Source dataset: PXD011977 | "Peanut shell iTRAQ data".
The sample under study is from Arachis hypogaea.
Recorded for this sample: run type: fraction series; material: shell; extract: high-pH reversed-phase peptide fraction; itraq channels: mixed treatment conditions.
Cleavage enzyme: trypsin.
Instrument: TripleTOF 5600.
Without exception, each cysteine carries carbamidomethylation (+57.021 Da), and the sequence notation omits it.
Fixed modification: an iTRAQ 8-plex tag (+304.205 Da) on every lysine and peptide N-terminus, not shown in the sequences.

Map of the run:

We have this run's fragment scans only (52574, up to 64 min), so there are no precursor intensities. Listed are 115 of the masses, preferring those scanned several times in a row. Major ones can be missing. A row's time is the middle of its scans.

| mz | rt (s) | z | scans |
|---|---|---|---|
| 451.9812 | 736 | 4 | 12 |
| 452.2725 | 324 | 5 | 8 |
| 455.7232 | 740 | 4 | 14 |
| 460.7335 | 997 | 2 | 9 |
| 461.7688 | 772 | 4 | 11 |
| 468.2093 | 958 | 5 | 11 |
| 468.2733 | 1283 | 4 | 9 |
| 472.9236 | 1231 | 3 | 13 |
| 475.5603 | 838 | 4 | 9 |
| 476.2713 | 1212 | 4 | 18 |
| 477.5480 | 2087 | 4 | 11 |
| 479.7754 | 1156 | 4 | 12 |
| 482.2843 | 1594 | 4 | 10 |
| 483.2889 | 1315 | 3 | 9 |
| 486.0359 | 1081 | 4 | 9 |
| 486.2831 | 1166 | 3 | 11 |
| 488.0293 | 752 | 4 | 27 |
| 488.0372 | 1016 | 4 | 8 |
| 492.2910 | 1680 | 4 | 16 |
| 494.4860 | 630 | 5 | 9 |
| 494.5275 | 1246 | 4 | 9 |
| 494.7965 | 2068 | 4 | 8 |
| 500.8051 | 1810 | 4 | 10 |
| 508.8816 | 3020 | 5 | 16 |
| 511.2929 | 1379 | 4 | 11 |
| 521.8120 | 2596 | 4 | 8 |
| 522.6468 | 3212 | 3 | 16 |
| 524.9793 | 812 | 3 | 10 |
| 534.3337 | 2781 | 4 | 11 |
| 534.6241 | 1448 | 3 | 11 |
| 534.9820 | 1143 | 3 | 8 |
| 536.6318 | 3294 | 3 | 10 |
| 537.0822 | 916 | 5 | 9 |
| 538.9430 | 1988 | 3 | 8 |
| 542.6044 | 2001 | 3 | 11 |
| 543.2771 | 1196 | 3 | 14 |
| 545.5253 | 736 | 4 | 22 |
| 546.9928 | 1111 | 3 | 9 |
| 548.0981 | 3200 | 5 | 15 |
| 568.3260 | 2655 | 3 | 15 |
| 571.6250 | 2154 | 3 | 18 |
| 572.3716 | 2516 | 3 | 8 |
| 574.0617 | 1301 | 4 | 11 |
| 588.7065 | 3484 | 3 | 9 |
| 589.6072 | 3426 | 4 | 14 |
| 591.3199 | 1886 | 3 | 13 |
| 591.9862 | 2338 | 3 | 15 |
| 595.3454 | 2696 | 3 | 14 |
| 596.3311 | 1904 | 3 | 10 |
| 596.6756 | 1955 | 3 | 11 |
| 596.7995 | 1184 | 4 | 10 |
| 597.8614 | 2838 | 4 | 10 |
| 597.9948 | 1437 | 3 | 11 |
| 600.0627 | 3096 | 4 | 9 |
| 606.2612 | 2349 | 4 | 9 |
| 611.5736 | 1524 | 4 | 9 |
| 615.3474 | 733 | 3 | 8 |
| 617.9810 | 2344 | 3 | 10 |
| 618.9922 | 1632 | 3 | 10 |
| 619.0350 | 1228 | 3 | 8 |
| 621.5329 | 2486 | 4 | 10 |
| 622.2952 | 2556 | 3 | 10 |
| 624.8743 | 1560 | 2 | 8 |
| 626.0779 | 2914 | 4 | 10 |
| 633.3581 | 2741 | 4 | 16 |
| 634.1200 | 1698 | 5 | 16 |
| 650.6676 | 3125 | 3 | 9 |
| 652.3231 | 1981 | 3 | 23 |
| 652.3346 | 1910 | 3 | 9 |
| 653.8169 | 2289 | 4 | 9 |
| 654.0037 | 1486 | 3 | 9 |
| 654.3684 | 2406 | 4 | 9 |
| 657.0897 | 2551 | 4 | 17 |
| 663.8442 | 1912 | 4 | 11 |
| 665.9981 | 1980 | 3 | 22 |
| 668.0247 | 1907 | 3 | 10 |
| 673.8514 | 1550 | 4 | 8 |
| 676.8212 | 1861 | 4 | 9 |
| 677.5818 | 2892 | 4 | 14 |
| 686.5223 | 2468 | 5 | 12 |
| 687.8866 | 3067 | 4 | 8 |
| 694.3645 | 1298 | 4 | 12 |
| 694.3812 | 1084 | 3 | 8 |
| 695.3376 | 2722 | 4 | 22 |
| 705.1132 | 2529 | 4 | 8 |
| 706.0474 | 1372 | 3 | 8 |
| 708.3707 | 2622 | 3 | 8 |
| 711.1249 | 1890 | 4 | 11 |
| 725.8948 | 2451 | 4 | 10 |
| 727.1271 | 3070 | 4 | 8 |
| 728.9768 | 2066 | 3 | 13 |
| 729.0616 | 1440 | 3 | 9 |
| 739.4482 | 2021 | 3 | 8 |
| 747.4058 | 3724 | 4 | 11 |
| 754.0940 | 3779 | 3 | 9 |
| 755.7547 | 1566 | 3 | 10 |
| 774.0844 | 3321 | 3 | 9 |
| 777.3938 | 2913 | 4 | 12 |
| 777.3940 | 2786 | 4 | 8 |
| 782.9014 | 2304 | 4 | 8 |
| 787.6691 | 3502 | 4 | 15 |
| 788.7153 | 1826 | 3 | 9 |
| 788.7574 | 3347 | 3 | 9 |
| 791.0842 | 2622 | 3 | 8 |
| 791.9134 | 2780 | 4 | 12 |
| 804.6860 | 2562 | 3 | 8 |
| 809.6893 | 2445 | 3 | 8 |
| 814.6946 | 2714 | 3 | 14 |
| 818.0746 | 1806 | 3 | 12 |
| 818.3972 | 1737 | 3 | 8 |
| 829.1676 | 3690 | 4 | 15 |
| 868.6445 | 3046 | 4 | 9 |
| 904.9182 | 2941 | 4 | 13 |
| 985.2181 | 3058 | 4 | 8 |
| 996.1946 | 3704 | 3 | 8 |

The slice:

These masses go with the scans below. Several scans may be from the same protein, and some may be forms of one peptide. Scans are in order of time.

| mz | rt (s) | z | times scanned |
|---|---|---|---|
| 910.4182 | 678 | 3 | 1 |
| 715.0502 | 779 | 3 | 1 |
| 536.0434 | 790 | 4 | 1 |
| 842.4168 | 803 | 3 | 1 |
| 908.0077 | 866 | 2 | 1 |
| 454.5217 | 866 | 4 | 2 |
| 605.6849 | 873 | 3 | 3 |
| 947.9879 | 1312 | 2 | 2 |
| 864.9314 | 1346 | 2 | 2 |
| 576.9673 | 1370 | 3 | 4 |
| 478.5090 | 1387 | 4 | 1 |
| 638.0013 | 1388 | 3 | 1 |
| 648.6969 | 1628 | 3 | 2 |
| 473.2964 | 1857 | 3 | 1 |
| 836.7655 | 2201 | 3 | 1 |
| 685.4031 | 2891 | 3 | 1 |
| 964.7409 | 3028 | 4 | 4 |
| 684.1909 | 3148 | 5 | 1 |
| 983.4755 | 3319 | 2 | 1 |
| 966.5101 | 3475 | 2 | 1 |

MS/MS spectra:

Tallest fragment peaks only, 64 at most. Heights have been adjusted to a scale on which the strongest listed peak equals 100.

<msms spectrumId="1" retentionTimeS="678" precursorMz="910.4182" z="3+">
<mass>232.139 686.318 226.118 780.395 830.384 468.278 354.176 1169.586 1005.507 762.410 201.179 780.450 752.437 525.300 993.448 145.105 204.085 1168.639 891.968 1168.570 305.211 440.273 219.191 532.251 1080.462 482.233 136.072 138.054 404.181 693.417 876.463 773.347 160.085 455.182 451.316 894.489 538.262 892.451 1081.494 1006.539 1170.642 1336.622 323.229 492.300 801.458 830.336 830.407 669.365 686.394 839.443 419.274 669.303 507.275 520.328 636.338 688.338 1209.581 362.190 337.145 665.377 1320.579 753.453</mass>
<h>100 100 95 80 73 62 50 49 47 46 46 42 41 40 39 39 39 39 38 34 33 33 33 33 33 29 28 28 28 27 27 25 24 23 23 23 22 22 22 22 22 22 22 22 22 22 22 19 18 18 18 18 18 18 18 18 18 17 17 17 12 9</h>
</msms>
Rank 1: YGPASPQYPQQQSYGSPGQGDGR
Assignment confidence: highly likely, 90%
Protein: MORF/ORRM1/DAG-like MORF domain-containing protein (Ahy_A04g021409, A0A445DK94)
Ions assigned: y2 at 232.139; y7 at 686.318; int(GPA) at 226.118; y9 at 830.384; b1 at 468.278; int(PQQ) at 354.176; b5-H2O at 762.410; b2 at 525.300; y10 at 993.448; intact tag at 305.211; a1 at 440.273; y5 at 532.251; y11 at 1080.462; y8 at 773.347; y7-NH3 at 669.303

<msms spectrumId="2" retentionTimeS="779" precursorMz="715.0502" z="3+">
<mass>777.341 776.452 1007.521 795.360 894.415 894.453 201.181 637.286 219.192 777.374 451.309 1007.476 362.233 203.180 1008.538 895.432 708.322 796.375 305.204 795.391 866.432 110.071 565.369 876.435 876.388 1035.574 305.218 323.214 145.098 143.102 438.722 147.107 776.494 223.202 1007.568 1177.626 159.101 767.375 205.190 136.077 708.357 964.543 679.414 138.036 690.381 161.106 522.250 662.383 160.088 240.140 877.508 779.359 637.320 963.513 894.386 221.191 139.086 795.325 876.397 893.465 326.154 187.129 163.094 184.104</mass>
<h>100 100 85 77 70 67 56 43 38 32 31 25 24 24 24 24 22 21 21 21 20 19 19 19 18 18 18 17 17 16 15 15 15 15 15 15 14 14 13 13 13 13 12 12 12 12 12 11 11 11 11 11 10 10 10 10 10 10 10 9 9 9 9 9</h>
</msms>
Rank 1: GCDASVLVASTPNNK picked at isotope +2
Assignment confidence: almost certain, 99%
Protein: Peroxidase (Ahy_B05g079661, A0A444ZAI4)
Ions assigned: b5-H2O at 777.341; y4 at 776.452; b7 at 1007.521; b5 at 795.360; b6 at 894.415; b3 at 637.286; b1 at 362.233; b4 at 708.322; a6 at 866.432; y2 at 565.369; b6-H2O at 876.435; y7 at 1035.574; b9 at 1177.626; y6 at 964.543; y3 at 679.414; y3-NH3 at 662.383; y5 at 877.508

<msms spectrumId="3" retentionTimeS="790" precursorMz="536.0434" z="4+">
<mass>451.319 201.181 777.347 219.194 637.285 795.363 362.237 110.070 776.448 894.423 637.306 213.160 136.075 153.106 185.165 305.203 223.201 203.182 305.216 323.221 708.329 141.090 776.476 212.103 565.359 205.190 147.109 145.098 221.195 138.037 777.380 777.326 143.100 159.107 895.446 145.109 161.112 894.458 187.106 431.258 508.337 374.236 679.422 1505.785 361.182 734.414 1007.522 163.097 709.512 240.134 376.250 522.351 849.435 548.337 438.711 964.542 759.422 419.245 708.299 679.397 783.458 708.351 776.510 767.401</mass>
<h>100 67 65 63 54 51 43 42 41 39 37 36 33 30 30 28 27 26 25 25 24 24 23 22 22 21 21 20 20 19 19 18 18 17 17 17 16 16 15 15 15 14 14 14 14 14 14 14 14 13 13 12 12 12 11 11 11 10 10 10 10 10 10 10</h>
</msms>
Rank 1: GCDASVLVASTPNNK
Assignment confidence: almost certain, 99%
Protein: Peroxidase (Ahy_B05g079661, A0A444ZAI4)
Ions assigned: y1 at 451.319; b5-H2O at 777.347; b3 at 637.285; b5 at 795.363; b1 at 362.237; y4 at 776.448; b6 at 894.423; b4 at 708.329; y2 at 565.359; b7 at 1007.522; y2-NH3 at 548.337; y6 at 964.542; y4-NH3 at 759.422; y3 at 679.397

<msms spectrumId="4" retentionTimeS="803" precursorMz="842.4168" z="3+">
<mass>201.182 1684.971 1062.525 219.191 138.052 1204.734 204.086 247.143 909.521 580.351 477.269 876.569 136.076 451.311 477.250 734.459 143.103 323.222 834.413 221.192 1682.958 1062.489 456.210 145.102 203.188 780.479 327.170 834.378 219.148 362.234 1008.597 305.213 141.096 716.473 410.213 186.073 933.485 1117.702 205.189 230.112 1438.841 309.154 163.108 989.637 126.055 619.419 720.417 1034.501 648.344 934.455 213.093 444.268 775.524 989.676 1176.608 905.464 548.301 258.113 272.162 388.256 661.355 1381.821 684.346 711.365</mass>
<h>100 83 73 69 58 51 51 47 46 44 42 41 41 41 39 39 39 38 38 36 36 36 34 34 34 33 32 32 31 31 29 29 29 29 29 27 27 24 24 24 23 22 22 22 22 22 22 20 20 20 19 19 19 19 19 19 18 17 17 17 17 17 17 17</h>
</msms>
Rank 1: GN[+0.9840]NENVEPTQEVETVEK
Assignment confidence: more likely than not, 70%
Runners-up: GNNEN[+0.9840]VEPTQEVETVEK, less likely, 15%; GNN[+0.9840]ENVEPTQEVETVEK, less likely, 10%
These differ only in where the modification sits.
Protein: SAP domain-containing protein (Ahy_B10g102140, A0A444X191)
Ions assigned (best match): y5 at 909.521; y2 at 580.351; b2 at 477.269; y1 at 451.311; b7 at 1062.489; y4 at 780.479; b5 at 834.378; b1 at 362.234; y6 at 1008.597; intact tag at 305.213; a7 at 1034.501

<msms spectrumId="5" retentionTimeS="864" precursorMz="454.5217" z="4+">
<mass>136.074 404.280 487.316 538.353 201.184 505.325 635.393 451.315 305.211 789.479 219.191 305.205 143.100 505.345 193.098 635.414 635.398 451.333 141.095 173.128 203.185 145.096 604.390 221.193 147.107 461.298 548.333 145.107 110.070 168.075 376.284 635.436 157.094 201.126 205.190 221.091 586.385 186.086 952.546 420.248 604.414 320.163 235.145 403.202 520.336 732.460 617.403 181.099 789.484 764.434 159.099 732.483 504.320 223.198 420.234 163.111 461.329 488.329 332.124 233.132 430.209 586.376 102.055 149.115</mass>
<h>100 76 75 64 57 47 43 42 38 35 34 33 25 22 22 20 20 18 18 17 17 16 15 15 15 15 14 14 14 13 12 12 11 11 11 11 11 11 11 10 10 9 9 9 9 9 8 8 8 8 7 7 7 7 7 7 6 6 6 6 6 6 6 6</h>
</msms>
Rank 1: VTVQGYVEPSK
Assignment confidence: almost certain, 99%
Protein: HMA domain-containing protein (Ahy_A03g016412, A0A445E352)
Ions assigned: immonium Y at 136.074; b1 at 404.280; b2-H2O at 487.316; y2 at 538.353; b2 at 505.325; y1 at 451.315; intact tag at 305.211; b5 at 789.479; int(GY-CO) at 193.098; y3 at 635.398; b3 at 604.390; a1 at 376.284; int(GY) at 221.091; b3-H2O at 586.385; int(QG) at 186.086; b6 at 952.546; y2-H2O at 520.336; b4 at 732.460; y3-H2O at 617.403; y4 at 764.434; immonium E at 102.055

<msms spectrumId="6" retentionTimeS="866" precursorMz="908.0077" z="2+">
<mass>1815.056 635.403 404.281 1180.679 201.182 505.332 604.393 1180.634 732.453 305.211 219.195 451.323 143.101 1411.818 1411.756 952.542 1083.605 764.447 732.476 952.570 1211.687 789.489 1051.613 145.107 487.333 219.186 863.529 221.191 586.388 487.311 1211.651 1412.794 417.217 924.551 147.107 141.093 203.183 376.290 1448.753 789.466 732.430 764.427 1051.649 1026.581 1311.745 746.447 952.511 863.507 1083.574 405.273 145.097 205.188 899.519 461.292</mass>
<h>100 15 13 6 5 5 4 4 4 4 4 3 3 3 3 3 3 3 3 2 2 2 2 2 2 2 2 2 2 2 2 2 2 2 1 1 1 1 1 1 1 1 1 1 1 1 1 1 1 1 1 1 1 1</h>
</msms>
Same neutral mass as scan 5, at another charge and at about the same time. Shared peaks include scan 5's b2, b3, b4, b5, b6, y1, y3 and y4.
Rank 1: VTVQGYVEPSK
Assignment confidence: almost certain, 99%
Protein: HMA domain-containing protein (Ahy_A03g016412, A0A445E352)
Ions assigned: precursor at 1815.056; y3 at 635.403; b1 at 404.281; b2 at 505.332; b3 at 604.393; b8 at 1180.634; b4 at 732.453; intact tag at 305.211; y1 at 451.323; y10 at 1411.756; b6 at 952.542; y7 at 1083.605; y4 at 764.447; b7 at 1051.613; b3-H2O at 586.388; b2-H2O at 487.311; y8 at 1211.651; a6 at 924.551; a1 at 376.290; b5 at 789.466; y6 at 1026.581; y4-H2O at 746.447; y5 at 863.507; precursor-NH3^2 at 899.519

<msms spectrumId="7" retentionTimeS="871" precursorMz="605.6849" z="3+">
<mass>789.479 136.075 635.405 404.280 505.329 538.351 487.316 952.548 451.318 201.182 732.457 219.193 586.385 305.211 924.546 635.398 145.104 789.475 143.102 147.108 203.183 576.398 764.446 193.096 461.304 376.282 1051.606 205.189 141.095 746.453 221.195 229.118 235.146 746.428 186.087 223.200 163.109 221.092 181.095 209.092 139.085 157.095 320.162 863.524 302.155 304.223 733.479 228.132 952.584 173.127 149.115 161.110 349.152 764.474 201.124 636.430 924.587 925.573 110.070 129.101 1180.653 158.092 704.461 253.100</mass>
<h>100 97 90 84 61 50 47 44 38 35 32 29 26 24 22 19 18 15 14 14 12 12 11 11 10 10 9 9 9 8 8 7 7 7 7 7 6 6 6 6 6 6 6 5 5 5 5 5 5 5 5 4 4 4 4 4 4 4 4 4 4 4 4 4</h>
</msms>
Same neutral mass as scan 5, at another charge and at about the same time. Shared peaks include scan 5's b2, b4, b5, b6, y1, y2, y3 and y4.
Rank 1: VTVQGYVEPSK
Assignment confidence: almost certain, 99%
Protein: HMA domain-containing protein (Ahy_A03g016412, A0A445E352)
Ions assigned: b5 at 789.479; immonium Y at 136.075; y3 at 635.405; b1 at 404.280; b2 at 505.329; y2 at 538.351; b2-H2O at 487.316; b6 at 952.548; y1 at 451.318; b4 at 732.457; b3-H2O at 586.385; intact tag at 305.211; a6 at 924.546; a3 at 576.398; y4 at 764.446; int(GY-CO) at 193.096; a1 at 376.282; b7 at 1051.606; int(VE) at 229.118; y4-H2O at 746.428; int(QG) at 186.087; int(GY) at 221.092; int(GYV) at 320.162; y5 at 863.524; int(VQ) at 228.132; int(TV-CO) at 173.127; int(QGY) at 349.152; int(TV) at 201.124; b8 at 1180.653; int(QG-CO) at 158.092; a4 at 704.461

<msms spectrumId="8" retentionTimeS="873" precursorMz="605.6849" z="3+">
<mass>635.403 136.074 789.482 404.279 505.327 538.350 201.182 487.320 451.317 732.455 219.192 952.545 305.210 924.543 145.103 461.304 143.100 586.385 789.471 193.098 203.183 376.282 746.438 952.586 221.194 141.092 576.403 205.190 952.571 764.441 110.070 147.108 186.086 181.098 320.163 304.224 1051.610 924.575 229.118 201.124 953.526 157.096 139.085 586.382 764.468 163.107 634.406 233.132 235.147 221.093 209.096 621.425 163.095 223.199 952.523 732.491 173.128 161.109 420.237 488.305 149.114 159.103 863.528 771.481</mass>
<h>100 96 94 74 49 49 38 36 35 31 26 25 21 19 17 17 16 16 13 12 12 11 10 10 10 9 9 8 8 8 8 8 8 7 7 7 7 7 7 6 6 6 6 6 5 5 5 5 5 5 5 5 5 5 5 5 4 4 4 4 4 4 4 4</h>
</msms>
Same precursor as scan 7 and at about the same time. Recurring here: scan 7's b5, b6, b7, y1, y2, y3, y4 and y5.
Rank 1: VTVQGYVEPSK
Assignment confidence: almost certain, 99%
Protein: HMA domain-containing protein (Ahy_A03g016412, A0A445E352)
Ions assigned: y3 at 635.403; immonium Y at 136.074; b5 at 789.482; b1 at 404.279; b2 at 505.327; y2 at 538.350; b2-H2O at 487.320; y1 at 451.317; b4 at 732.455; b6 at 952.545; intact tag at 305.210; a6 at 924.543; b3-H2O at 586.385; int(GY-CO) at 193.098; a1 at 376.282; y4-H2O at 746.438; a3 at 576.403; y4 at 764.441; int(QG) at 186.086; int(GYV) at 320.163; b7 at 1051.610; int(VE) at 229.118; int(TV) at 201.124; int(GY) at 221.093; int(TV-CO) at 173.128; y5 at 863.528; b5-H2O at 771.481

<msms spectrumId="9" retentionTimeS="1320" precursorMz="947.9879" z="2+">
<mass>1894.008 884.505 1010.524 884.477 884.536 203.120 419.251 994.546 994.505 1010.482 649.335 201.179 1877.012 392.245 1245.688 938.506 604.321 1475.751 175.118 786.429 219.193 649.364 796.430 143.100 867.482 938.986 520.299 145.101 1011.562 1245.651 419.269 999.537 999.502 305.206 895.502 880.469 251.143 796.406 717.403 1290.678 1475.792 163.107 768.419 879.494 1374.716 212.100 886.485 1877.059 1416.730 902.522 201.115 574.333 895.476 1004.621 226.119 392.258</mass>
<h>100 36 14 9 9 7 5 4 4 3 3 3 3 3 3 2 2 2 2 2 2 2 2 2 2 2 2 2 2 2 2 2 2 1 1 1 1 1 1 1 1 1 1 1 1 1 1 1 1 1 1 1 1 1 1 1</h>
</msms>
Rank 1: NTEFVDPNVSQLAR picked at isotope +1
Assignment confidence: almost certain, 99%
Protein: HMA domain-containing protein (Ahy_A03g016412, A0A445E352)
Ions assigned: y8 at 884.505; b6 at 1010.524; b1 at 419.251; b3 at 649.335; precursor-H2O^2 at 938.506; y13 at 1475.751; y1 at 175.118; y8-NH3 at 867.482; precursor-NH3^2 at 938.986; b2 at 520.299; y11 at 1245.651; y9 at 999.537; b4 at 796.406; a4 at 768.419; y12 at 1374.716; y5 at 574.333; b5 at 895.476

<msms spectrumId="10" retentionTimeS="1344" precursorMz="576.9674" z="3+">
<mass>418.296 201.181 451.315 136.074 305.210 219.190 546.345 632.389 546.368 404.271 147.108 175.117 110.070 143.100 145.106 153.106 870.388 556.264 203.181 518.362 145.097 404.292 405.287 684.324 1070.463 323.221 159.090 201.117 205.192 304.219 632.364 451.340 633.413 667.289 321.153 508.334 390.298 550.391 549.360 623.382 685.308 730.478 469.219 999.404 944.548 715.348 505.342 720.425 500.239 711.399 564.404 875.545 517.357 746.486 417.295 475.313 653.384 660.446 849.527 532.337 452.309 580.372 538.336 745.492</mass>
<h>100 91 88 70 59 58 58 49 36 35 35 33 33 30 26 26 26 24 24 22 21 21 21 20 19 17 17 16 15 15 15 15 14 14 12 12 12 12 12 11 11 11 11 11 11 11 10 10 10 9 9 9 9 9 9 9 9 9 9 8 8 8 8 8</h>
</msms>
Rank 1: LQIAEADQSMYR
Assignment confidence: almost certain, 99%
Protein: PB1 domain-containing protein (Ahy_B03g063320, A0A444ZX26)
Ions assigned: b1 at 418.296; immonium Y at 136.074; b2 at 546.345; y1 at 175.117; y7 at 870.388; y4 at 556.264; a2 at 518.362; y5 at 684.324; y9 at 1070.463; y5-NH3 at 667.289; y2-NH3 at 321.153; a1 at 390.298; b4 at 730.478; y3 at 469.219; y8 at 999.404

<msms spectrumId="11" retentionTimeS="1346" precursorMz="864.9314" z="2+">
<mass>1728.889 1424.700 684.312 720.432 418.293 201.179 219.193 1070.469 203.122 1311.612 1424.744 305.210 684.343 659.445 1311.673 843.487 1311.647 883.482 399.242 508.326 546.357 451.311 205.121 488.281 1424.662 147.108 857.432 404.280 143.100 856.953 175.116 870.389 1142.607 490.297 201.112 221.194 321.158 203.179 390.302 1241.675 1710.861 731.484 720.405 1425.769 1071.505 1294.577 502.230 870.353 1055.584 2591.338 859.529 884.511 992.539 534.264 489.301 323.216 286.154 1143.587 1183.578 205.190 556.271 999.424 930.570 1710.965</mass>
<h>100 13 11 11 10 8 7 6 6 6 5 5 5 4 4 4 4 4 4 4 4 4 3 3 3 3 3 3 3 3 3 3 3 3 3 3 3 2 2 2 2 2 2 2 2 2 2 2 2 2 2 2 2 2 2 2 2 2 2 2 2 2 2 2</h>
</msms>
Same neutral mass as scan 10, at another charge and at about the same time. The peaks in common include that scan's b1, b2, y1, y4, y5, y7, y8 and y9.
Rank 1: LQIAEADQSMYR
Assignment confidence: almost certain, 99%
Protein: PB1 domain-containing protein (Ahy_B03g063320, A0A444ZX26)
Ions assigned: y5 at 684.312; b1 at 418.293; y9 at 1070.469; y11 at 1311.612; b3 at 659.445; b2 at 546.357; y1 at 175.116; y7 at 870.389; y2-NH3 at 321.158; a1 at 390.302; y11-NH3 at 1294.577; b5 at 859.529; y4 at 556.271; y8 at 999.424; b6 at 930.570

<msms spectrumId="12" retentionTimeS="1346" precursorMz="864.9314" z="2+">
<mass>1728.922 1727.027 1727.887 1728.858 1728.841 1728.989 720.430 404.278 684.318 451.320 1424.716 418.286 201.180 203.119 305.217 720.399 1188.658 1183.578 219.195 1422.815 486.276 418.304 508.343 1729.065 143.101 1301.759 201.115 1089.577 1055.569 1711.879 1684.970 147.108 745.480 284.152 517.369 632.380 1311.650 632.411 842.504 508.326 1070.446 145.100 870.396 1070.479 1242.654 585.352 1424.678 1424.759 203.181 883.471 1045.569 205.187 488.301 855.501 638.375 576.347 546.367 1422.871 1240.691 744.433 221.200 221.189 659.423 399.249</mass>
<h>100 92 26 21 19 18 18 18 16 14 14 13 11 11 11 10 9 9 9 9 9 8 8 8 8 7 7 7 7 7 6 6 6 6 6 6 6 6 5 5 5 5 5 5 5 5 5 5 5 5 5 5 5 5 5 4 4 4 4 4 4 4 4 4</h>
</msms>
Same neutral mass as scan 10, at another charge and at about the same time. Recurring here: that scan's b1, y5 and y9.
Rank 1: LQIAEADQSMYR
Assignment confidence: highly likely, 90%
Protein: PB1 domain-containing protein (Ahy_B03g063320, A0A444ZX26)
Ions assigned: y5 at 684.318; b1 at 418.304; b5-NH3 at 842.504; y9 at 1070.446; b9-H2O at 1242.654; b7 at 1045.569

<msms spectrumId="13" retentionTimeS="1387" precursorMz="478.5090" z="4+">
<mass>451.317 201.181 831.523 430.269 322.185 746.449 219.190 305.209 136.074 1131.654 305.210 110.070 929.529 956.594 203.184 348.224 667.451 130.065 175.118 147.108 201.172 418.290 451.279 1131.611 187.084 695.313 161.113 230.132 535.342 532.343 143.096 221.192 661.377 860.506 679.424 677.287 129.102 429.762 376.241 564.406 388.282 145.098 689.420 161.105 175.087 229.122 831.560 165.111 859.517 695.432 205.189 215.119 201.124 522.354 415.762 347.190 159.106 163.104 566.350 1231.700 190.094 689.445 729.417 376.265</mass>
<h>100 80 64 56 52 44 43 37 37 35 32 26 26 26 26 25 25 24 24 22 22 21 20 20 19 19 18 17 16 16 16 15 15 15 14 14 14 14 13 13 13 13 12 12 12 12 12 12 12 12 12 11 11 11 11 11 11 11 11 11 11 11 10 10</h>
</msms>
Rank 1: LRDGLPLM[+15.9949]EEDFR
Assignment confidence: almost certain, 99%
Protein: UDP-glucuronate decarboxylase (Ahy_B03g068404, A0A445A9Z7)
Ions assigned: b5^2 at 430.269; y2 at 322.185; b4 at 746.449; intact tag at 305.210; b6 at 956.594; y1 at 175.118; b1 at 418.290; y5 at 695.313; b7^2 at 535.342; y5-H2O at 677.287; b3 at 689.420; b5 at 859.517; b4-NH3 at 729.417

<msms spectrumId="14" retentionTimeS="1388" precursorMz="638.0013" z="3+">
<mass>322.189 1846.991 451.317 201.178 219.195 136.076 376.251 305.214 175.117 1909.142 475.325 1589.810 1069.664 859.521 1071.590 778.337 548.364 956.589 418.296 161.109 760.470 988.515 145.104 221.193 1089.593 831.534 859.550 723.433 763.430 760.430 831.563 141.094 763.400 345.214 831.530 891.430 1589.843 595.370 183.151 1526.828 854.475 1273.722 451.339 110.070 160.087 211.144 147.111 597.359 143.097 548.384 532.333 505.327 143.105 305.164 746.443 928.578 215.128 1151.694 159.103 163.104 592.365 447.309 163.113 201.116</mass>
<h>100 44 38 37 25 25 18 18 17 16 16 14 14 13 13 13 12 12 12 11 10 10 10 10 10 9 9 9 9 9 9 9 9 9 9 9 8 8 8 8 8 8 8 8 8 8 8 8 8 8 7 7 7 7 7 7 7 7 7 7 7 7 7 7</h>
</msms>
Rank 1: LRDGLPLM[+15.9949]EEDFR picked at isotope +1
Assignment confidence: almost certain, 99%
Protein: UDP-glucuronate decarboxylase (Ahy_B03g068404, A0A445A9Z7)
Ions assigned: y2 at 322.189; intact tag at 305.214; y1 at 175.117; b11 at 1589.810; b7 at 1069.664; b5 at 859.521; y6-CH4SO at 778.337; b6 at 956.589; b1 at 418.296; a5 at 831.534; b3^2 at 345.214; y2-NH3 at 305.164; b4 at 746.443

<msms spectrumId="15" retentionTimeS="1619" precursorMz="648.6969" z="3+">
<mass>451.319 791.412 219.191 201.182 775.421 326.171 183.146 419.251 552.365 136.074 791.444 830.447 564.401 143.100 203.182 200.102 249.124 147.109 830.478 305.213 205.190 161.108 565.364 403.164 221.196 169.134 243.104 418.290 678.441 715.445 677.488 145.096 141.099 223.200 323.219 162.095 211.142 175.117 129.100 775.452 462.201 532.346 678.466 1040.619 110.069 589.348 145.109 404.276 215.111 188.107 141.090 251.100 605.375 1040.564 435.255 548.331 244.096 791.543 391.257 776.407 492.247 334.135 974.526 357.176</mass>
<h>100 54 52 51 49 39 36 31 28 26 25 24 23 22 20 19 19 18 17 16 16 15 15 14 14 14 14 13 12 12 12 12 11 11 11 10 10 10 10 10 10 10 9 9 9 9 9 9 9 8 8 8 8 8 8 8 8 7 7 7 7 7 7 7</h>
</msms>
Rank 1: NLGADLLIDYTK
Assignment confidence: more likely than not, 65%
Protein: Enoyl reductase (ER) domain-containing protein (Ahy_A05g022557, A0A445D0V9), if the peptide is right
Ions assigned: y1 at 451.319; b5 at 775.421; b1 at 419.251; y2 at 552.365; immonium Y at 136.074; y4 at 830.447; intact tag at 305.213; b2 at 532.346; a1 at 391.257; int(LGAD) at 357.176

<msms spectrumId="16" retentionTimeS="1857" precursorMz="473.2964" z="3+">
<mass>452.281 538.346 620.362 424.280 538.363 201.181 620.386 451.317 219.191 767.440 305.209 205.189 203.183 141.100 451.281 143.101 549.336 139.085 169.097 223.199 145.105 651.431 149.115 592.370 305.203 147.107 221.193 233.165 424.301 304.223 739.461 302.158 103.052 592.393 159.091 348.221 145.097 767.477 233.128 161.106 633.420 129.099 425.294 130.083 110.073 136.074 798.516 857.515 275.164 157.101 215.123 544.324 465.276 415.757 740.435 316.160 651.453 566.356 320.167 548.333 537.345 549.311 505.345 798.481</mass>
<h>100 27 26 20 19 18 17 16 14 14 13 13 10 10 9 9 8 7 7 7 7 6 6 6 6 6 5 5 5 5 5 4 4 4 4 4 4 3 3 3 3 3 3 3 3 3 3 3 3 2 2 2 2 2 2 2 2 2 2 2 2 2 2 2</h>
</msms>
Rank 1: FPAFLSK
Assignment confidence: almost certain, 99%
Protein: PB1 domain-containing protein (Ahy_B03g063320, A0A444ZX26)
Ions assigned: b1 at 452.281; y2 at 538.346; b3 at 620.362; a1 at 424.280; y1 at 451.317; b4 at 767.440; b2 at 549.336; int(PA) at 169.097; y3 at 651.431; a3 at 592.370; y3-H2O at 633.420; y4 at 798.516

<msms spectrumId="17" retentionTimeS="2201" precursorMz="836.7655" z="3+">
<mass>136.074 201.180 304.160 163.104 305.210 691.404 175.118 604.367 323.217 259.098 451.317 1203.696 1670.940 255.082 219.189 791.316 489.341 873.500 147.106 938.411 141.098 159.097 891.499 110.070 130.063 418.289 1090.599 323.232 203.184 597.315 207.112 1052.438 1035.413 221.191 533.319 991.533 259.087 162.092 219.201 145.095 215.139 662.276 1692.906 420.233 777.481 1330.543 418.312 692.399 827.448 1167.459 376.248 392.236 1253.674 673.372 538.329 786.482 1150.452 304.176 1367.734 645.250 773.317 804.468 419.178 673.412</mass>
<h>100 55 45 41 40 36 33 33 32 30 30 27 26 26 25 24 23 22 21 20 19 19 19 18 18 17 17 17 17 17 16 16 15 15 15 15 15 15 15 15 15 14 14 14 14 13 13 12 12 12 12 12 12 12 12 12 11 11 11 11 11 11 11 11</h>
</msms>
Rank 1: unidentified

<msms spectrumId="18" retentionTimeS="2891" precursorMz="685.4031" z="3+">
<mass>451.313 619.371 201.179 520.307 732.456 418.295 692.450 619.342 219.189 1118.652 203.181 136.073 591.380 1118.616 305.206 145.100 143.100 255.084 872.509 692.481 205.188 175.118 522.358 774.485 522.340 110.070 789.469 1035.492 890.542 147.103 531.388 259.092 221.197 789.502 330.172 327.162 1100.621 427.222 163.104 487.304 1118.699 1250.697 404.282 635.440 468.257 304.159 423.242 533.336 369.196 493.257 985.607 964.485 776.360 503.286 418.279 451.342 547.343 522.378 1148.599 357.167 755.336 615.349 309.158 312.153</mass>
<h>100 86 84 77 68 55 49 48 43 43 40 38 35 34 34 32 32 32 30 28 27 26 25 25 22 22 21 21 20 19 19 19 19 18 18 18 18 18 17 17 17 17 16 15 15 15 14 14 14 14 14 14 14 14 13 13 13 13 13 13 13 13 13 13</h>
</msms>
Rank 1: TNVIGTLN[+0.9840]MLGLAK
Assignment confidence: highly likely, 95%
Protein: UDP-glucuronate decarboxylase (Ahy_B03g068404, A0A445A9Z7)
Ions assigned: y1 at 451.313; b3 at 619.371; b2 at 520.307; b4 at 732.456; y4 at 692.450; b8 at 1118.652; a3 at 591.380; b6-H2O at 872.509; y2 at 522.358; b5 at 789.469; b6 at 890.542; b8-H2O at 1100.621; y3 at 635.440; b7-H2O at 985.607; b2-NH3 at 503.286

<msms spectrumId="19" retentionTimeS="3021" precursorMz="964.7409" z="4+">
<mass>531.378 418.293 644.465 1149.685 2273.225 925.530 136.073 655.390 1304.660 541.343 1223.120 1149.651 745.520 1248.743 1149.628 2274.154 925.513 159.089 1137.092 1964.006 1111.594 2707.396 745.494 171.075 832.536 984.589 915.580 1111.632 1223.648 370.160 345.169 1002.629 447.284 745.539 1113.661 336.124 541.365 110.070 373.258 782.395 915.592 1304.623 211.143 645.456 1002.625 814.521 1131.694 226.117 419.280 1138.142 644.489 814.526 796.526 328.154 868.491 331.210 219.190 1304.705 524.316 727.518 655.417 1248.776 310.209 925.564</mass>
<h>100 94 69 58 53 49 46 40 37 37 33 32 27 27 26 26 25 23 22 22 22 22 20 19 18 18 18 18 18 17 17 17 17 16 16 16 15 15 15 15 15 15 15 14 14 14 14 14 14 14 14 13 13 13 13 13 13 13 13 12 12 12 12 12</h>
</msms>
Rank 1: ILLTSTSEVYGDPLVHPQPETYWGNVNPIGVR
Assignment confidence: almost certain, 99%
Protein: UDP-glucuronate decarboxylase (Ahy_B03g068404, A0A445A9Z7)
Ions assigned: b2 at 531.378; b1 at 418.293; b3 at 644.465; y20 at 2273.225; y9 at 925.530; y6 at 655.390; y23^2 at 1304.660; y5 at 541.343; y22^2 at 1223.120; b8 at 1149.651; b4 at 745.520; b9 at 1248.743; y20^2 at 1137.092; y17 at 1964.006; y10 at 1111.594; y24 at 2707.396; b5 at 832.536; b6-H2O at 915.580; immonium H at 110.070; int(PL) at 211.143; b7-H2O at 1002.625; int(PQ) at 226.117; b5-H2O at 814.526; y8 at 868.491; y3 at 331.210; y5-NH3 at 524.316

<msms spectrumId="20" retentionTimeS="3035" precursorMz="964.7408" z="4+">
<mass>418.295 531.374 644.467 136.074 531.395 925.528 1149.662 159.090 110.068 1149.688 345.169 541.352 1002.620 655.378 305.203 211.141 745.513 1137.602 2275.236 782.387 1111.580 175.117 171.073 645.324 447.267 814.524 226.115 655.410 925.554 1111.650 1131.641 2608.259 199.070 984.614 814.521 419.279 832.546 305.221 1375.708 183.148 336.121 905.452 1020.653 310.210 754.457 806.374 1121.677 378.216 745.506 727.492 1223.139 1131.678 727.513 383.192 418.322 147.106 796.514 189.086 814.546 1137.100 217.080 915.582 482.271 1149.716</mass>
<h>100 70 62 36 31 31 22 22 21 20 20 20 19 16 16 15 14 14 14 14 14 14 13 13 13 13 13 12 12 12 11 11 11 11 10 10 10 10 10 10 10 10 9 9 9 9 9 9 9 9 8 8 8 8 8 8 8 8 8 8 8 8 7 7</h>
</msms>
Same precursor as scan 19 and at about the same time. Recurring here: that scan's b5, b8, y5, y6, y9, y10, y20^2 and y22^2.
Rank 1: ILLTSTSEVYGDPLVHPQPETYWGNVNPIGVR
Assignment confidence: almost certain, 99%
Protein: UDP-glucuronate decarboxylase (Ahy_B03g068404, A0A445A9Z7)
Ions assigned: b1 at 418.295; b2 at 531.374; b3 at 644.467; immonium Y at 136.074; y9 at 925.528; b8 at 1149.662; immonium W at 159.090; y5 at 541.352; b7-H2O at 1002.620; y6 at 655.378; b4 at 745.513; y20^2 M+1 at 1137.602; y10 at 1111.580; y1 at 175.117; int(PLVH) at 447.267; b5-H2O at 814.524; b8-H2O at 1131.641; y23 at 2608.259; int(SE-H2O) at 199.070; b5 at 832.546; y12 at 1375.708; int(YGD) at 336.121; y16-NH3^2 at 905.452; int(PLV) at 310.210; y7 at 754.457; a8 at 1121.677; b4-H2O at 727.492; y22^2 at 1223.139; int(GDPL) at 383.192; int(TS) at 189.086; y20^2 at 1137.100; int(SE) at 217.080; b6-H2O at 915.582

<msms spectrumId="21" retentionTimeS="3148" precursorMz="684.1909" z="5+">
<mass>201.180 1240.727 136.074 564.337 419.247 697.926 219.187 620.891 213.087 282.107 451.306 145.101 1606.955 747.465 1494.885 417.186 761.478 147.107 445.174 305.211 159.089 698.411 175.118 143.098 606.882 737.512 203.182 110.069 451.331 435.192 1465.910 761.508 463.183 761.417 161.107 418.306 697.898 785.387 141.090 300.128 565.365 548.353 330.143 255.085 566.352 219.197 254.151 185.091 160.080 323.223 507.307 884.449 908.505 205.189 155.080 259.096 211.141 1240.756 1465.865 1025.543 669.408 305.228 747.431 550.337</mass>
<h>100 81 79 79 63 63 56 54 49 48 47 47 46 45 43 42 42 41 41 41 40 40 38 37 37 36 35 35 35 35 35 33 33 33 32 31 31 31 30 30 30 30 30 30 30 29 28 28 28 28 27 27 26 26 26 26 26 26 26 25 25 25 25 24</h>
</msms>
Rank 1: KFENLPGVIFVLPDSYIDPVNK
Assignment confidence: highly likely, 90%
Protein: MORF/ORRM1/DAG-like MORF domain-containing protein (Ahy_A04g021409, A0A445DK94)
Ions assigned: immonium Y at 136.074; b4^2 at 564.337; b7^2 at 697.926; b5^2 at 620.891; b9 at 1606.955; b8^2 at 747.465; y4 at 761.478; b1 at 737.512; int(PDSY) at 463.183; y2 at 565.365; int(PGV) at 254.151; b3^2 at 507.307; b5 at 1240.756; b6^2 at 669.408

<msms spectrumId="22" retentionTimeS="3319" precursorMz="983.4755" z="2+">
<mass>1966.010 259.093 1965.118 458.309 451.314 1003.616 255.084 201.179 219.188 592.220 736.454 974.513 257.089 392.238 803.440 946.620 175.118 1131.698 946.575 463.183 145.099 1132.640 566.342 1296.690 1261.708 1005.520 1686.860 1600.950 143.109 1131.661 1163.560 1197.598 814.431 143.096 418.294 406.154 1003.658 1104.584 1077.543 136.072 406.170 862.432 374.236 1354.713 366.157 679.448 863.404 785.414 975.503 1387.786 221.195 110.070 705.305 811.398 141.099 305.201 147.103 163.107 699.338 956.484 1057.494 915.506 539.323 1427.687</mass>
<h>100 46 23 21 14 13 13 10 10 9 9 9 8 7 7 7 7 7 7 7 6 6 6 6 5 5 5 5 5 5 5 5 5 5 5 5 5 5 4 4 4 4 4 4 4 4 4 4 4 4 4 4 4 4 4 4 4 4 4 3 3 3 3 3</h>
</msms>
Rank 1: SFCYVSDMVDGLIR
Assignment confidence: highly likely, 90%
Protein: UDP-glucuronate decarboxylase (Ahy_B03g068404, A0A445A9Z7)
Ions assigned: y4 at 458.309; b1 at 392.238; y7 at 803.440; y1 at 175.118; y9 at 1005.520; y10 at 1104.584; b3 at 699.338; b2 at 539.323; y12 at 1427.687

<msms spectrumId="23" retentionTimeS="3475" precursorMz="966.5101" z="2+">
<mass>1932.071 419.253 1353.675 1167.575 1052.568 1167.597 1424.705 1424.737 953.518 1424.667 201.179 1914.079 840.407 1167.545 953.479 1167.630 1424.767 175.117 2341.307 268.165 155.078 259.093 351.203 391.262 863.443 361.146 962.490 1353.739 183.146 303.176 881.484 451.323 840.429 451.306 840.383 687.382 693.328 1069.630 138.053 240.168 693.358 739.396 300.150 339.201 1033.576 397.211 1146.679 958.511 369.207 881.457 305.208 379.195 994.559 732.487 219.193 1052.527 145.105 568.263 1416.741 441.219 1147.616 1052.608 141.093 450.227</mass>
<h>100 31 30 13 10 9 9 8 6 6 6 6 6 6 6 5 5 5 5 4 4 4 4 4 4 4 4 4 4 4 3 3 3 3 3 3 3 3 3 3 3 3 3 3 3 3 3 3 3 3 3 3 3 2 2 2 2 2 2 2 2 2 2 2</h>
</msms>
Rank 1: NPGNVLAVMEELVSR
Assignment confidence: highly likely, 90%
Protein: U3 small nucleolar RNA-associated protein 15 C-terminal domain-containing protein (Ahy_A02g005123, A0A445E629)
Ions assigned: b1 at 419.253; b7-NH3 at 953.518; y1 at 175.117; a1 at 391.262; y7 at 863.443; y8 at 962.490; b4 at 687.382; b8 at 1069.630; y13 at 1416.741; b8-NH3 at 1052.608

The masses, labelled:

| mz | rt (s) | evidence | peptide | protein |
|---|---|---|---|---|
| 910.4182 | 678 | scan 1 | YGPASPQYPQQQSYGSPGQGDGR | MORF/ORRM1/DAG-like MORF domain-containing protein (A0A445DK94) |
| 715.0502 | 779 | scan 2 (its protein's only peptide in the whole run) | GCDASVLVASTPNNK picked at isotope +2 | Peroxidase (A0A444ZAI4) (rests on one peptide) |
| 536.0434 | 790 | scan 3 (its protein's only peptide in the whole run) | GCDASVLVASTPNNK | Peroxidase (A0A444ZAI4) (rests on one peptide) |
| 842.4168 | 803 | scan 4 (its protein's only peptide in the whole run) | GN[+0.9840]NENVEPTQEVETVEK (site uncertain) | SAP domain-containing protein (A0A444X191) (rests on one peptide) |
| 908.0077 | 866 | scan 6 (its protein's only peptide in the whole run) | VTVQGYVEPSK | HMA domain-containing protein (A0A445E352) (rests on one peptide) |
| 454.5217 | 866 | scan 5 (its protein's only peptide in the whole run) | VTVQGYVEPSK | HMA domain-containing protein (A0A445E352) (rests on one peptide) |
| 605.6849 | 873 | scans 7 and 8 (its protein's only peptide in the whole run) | VTVQGYVEPSK | HMA domain-containing protein (A0A445E352) (rests on one peptide) |
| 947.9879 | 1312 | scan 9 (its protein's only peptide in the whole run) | NTEFVDPNVSQLAR picked at isotope +1 | HMA domain-containing protein (A0A445E352) (rests on one peptide) |
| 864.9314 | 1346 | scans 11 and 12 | LQIAEADQSMYR | PB1 domain-containing protein (A0A444ZX26) |
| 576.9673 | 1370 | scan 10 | LQIAEADQSMYR | PB1 domain-containing protein (A0A444ZX26) |
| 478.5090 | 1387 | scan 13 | LRDGLPLM[+15.9949]EEDFR | UDP-glucuronate decarboxylase (A0A445A9Z7) |
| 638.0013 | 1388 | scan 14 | LRDGLPLM[+15.9949]EEDFR picked at isotope +1 | UDP-glucuronate decarboxylase (A0A445A9Z7) |
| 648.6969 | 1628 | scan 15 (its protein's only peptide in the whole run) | NLGADLLIDYTK (uncertain) | Enoyl reductase (ER) domain-containing protein (A0A445D0V9), if the peptide is right (rests on one peptide) |
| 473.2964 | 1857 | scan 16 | FPAFLSK | PB1 domain-containing protein (A0A444ZX26) |
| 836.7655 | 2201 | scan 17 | no label | - |
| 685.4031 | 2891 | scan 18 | TNVIGTLN[+0.9840]MLGLAK | UDP-glucuronate decarboxylase (A0A445A9Z7) |
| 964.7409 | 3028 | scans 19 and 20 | ILLTSTSEVYGDPLVHPQPETYWGNVNPIGVR | UDP-glucuronate decarboxylase (A0A445A9Z7) |
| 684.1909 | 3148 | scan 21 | KFENLPGVIFVLPDSYIDPVNK | MORF/ORRM1/DAG-like MORF domain-containing protein (A0A445DK94) |
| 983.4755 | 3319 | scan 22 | SFCYVSDMVDGLIR | UDP-glucuronate decarboxylase (A0A445A9Z7) |
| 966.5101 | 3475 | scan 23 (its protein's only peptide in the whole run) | NPGNVLAVMEELVSR | U3 small nucleolar RNA-associated protein 15 C-terminal domain-containing protein (A0A445E629) (rests on one peptide) |

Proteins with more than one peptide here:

- Scans 1 and 21: 2 peptides of MORF/ORRM1/DAG-like MORF domain-containing protein (Ahy_A04g021409, A0A445DK94). These scans cover residues 156-177 and 345-367 of its 450 residues.
- Scans 5, 6, 7, 8 and 9: 2 peptides of HMA domain-containing protein (Ahy_A03g016412, A0A445E352). These scans cover residues 67-77 and 121-134 of its 605 residues.
- Scans 10, 11, 12 and 16: 2 peptides of PB1 domain-containing protein (Ahy_B03g063320, A0A444ZX26). These scans cover residues 79-85 and 262-273 of its 492 residues.
- Scans 13, 14, 18, 19, 20 and 22: 4 peptides of UDP-glucuronate decarboxylase (Ahy_B03g068404, A0A445A9Z7). These scans cover residues 881-894, 900-931, 1001-1014 and 1083-1095 of its 1457 residues.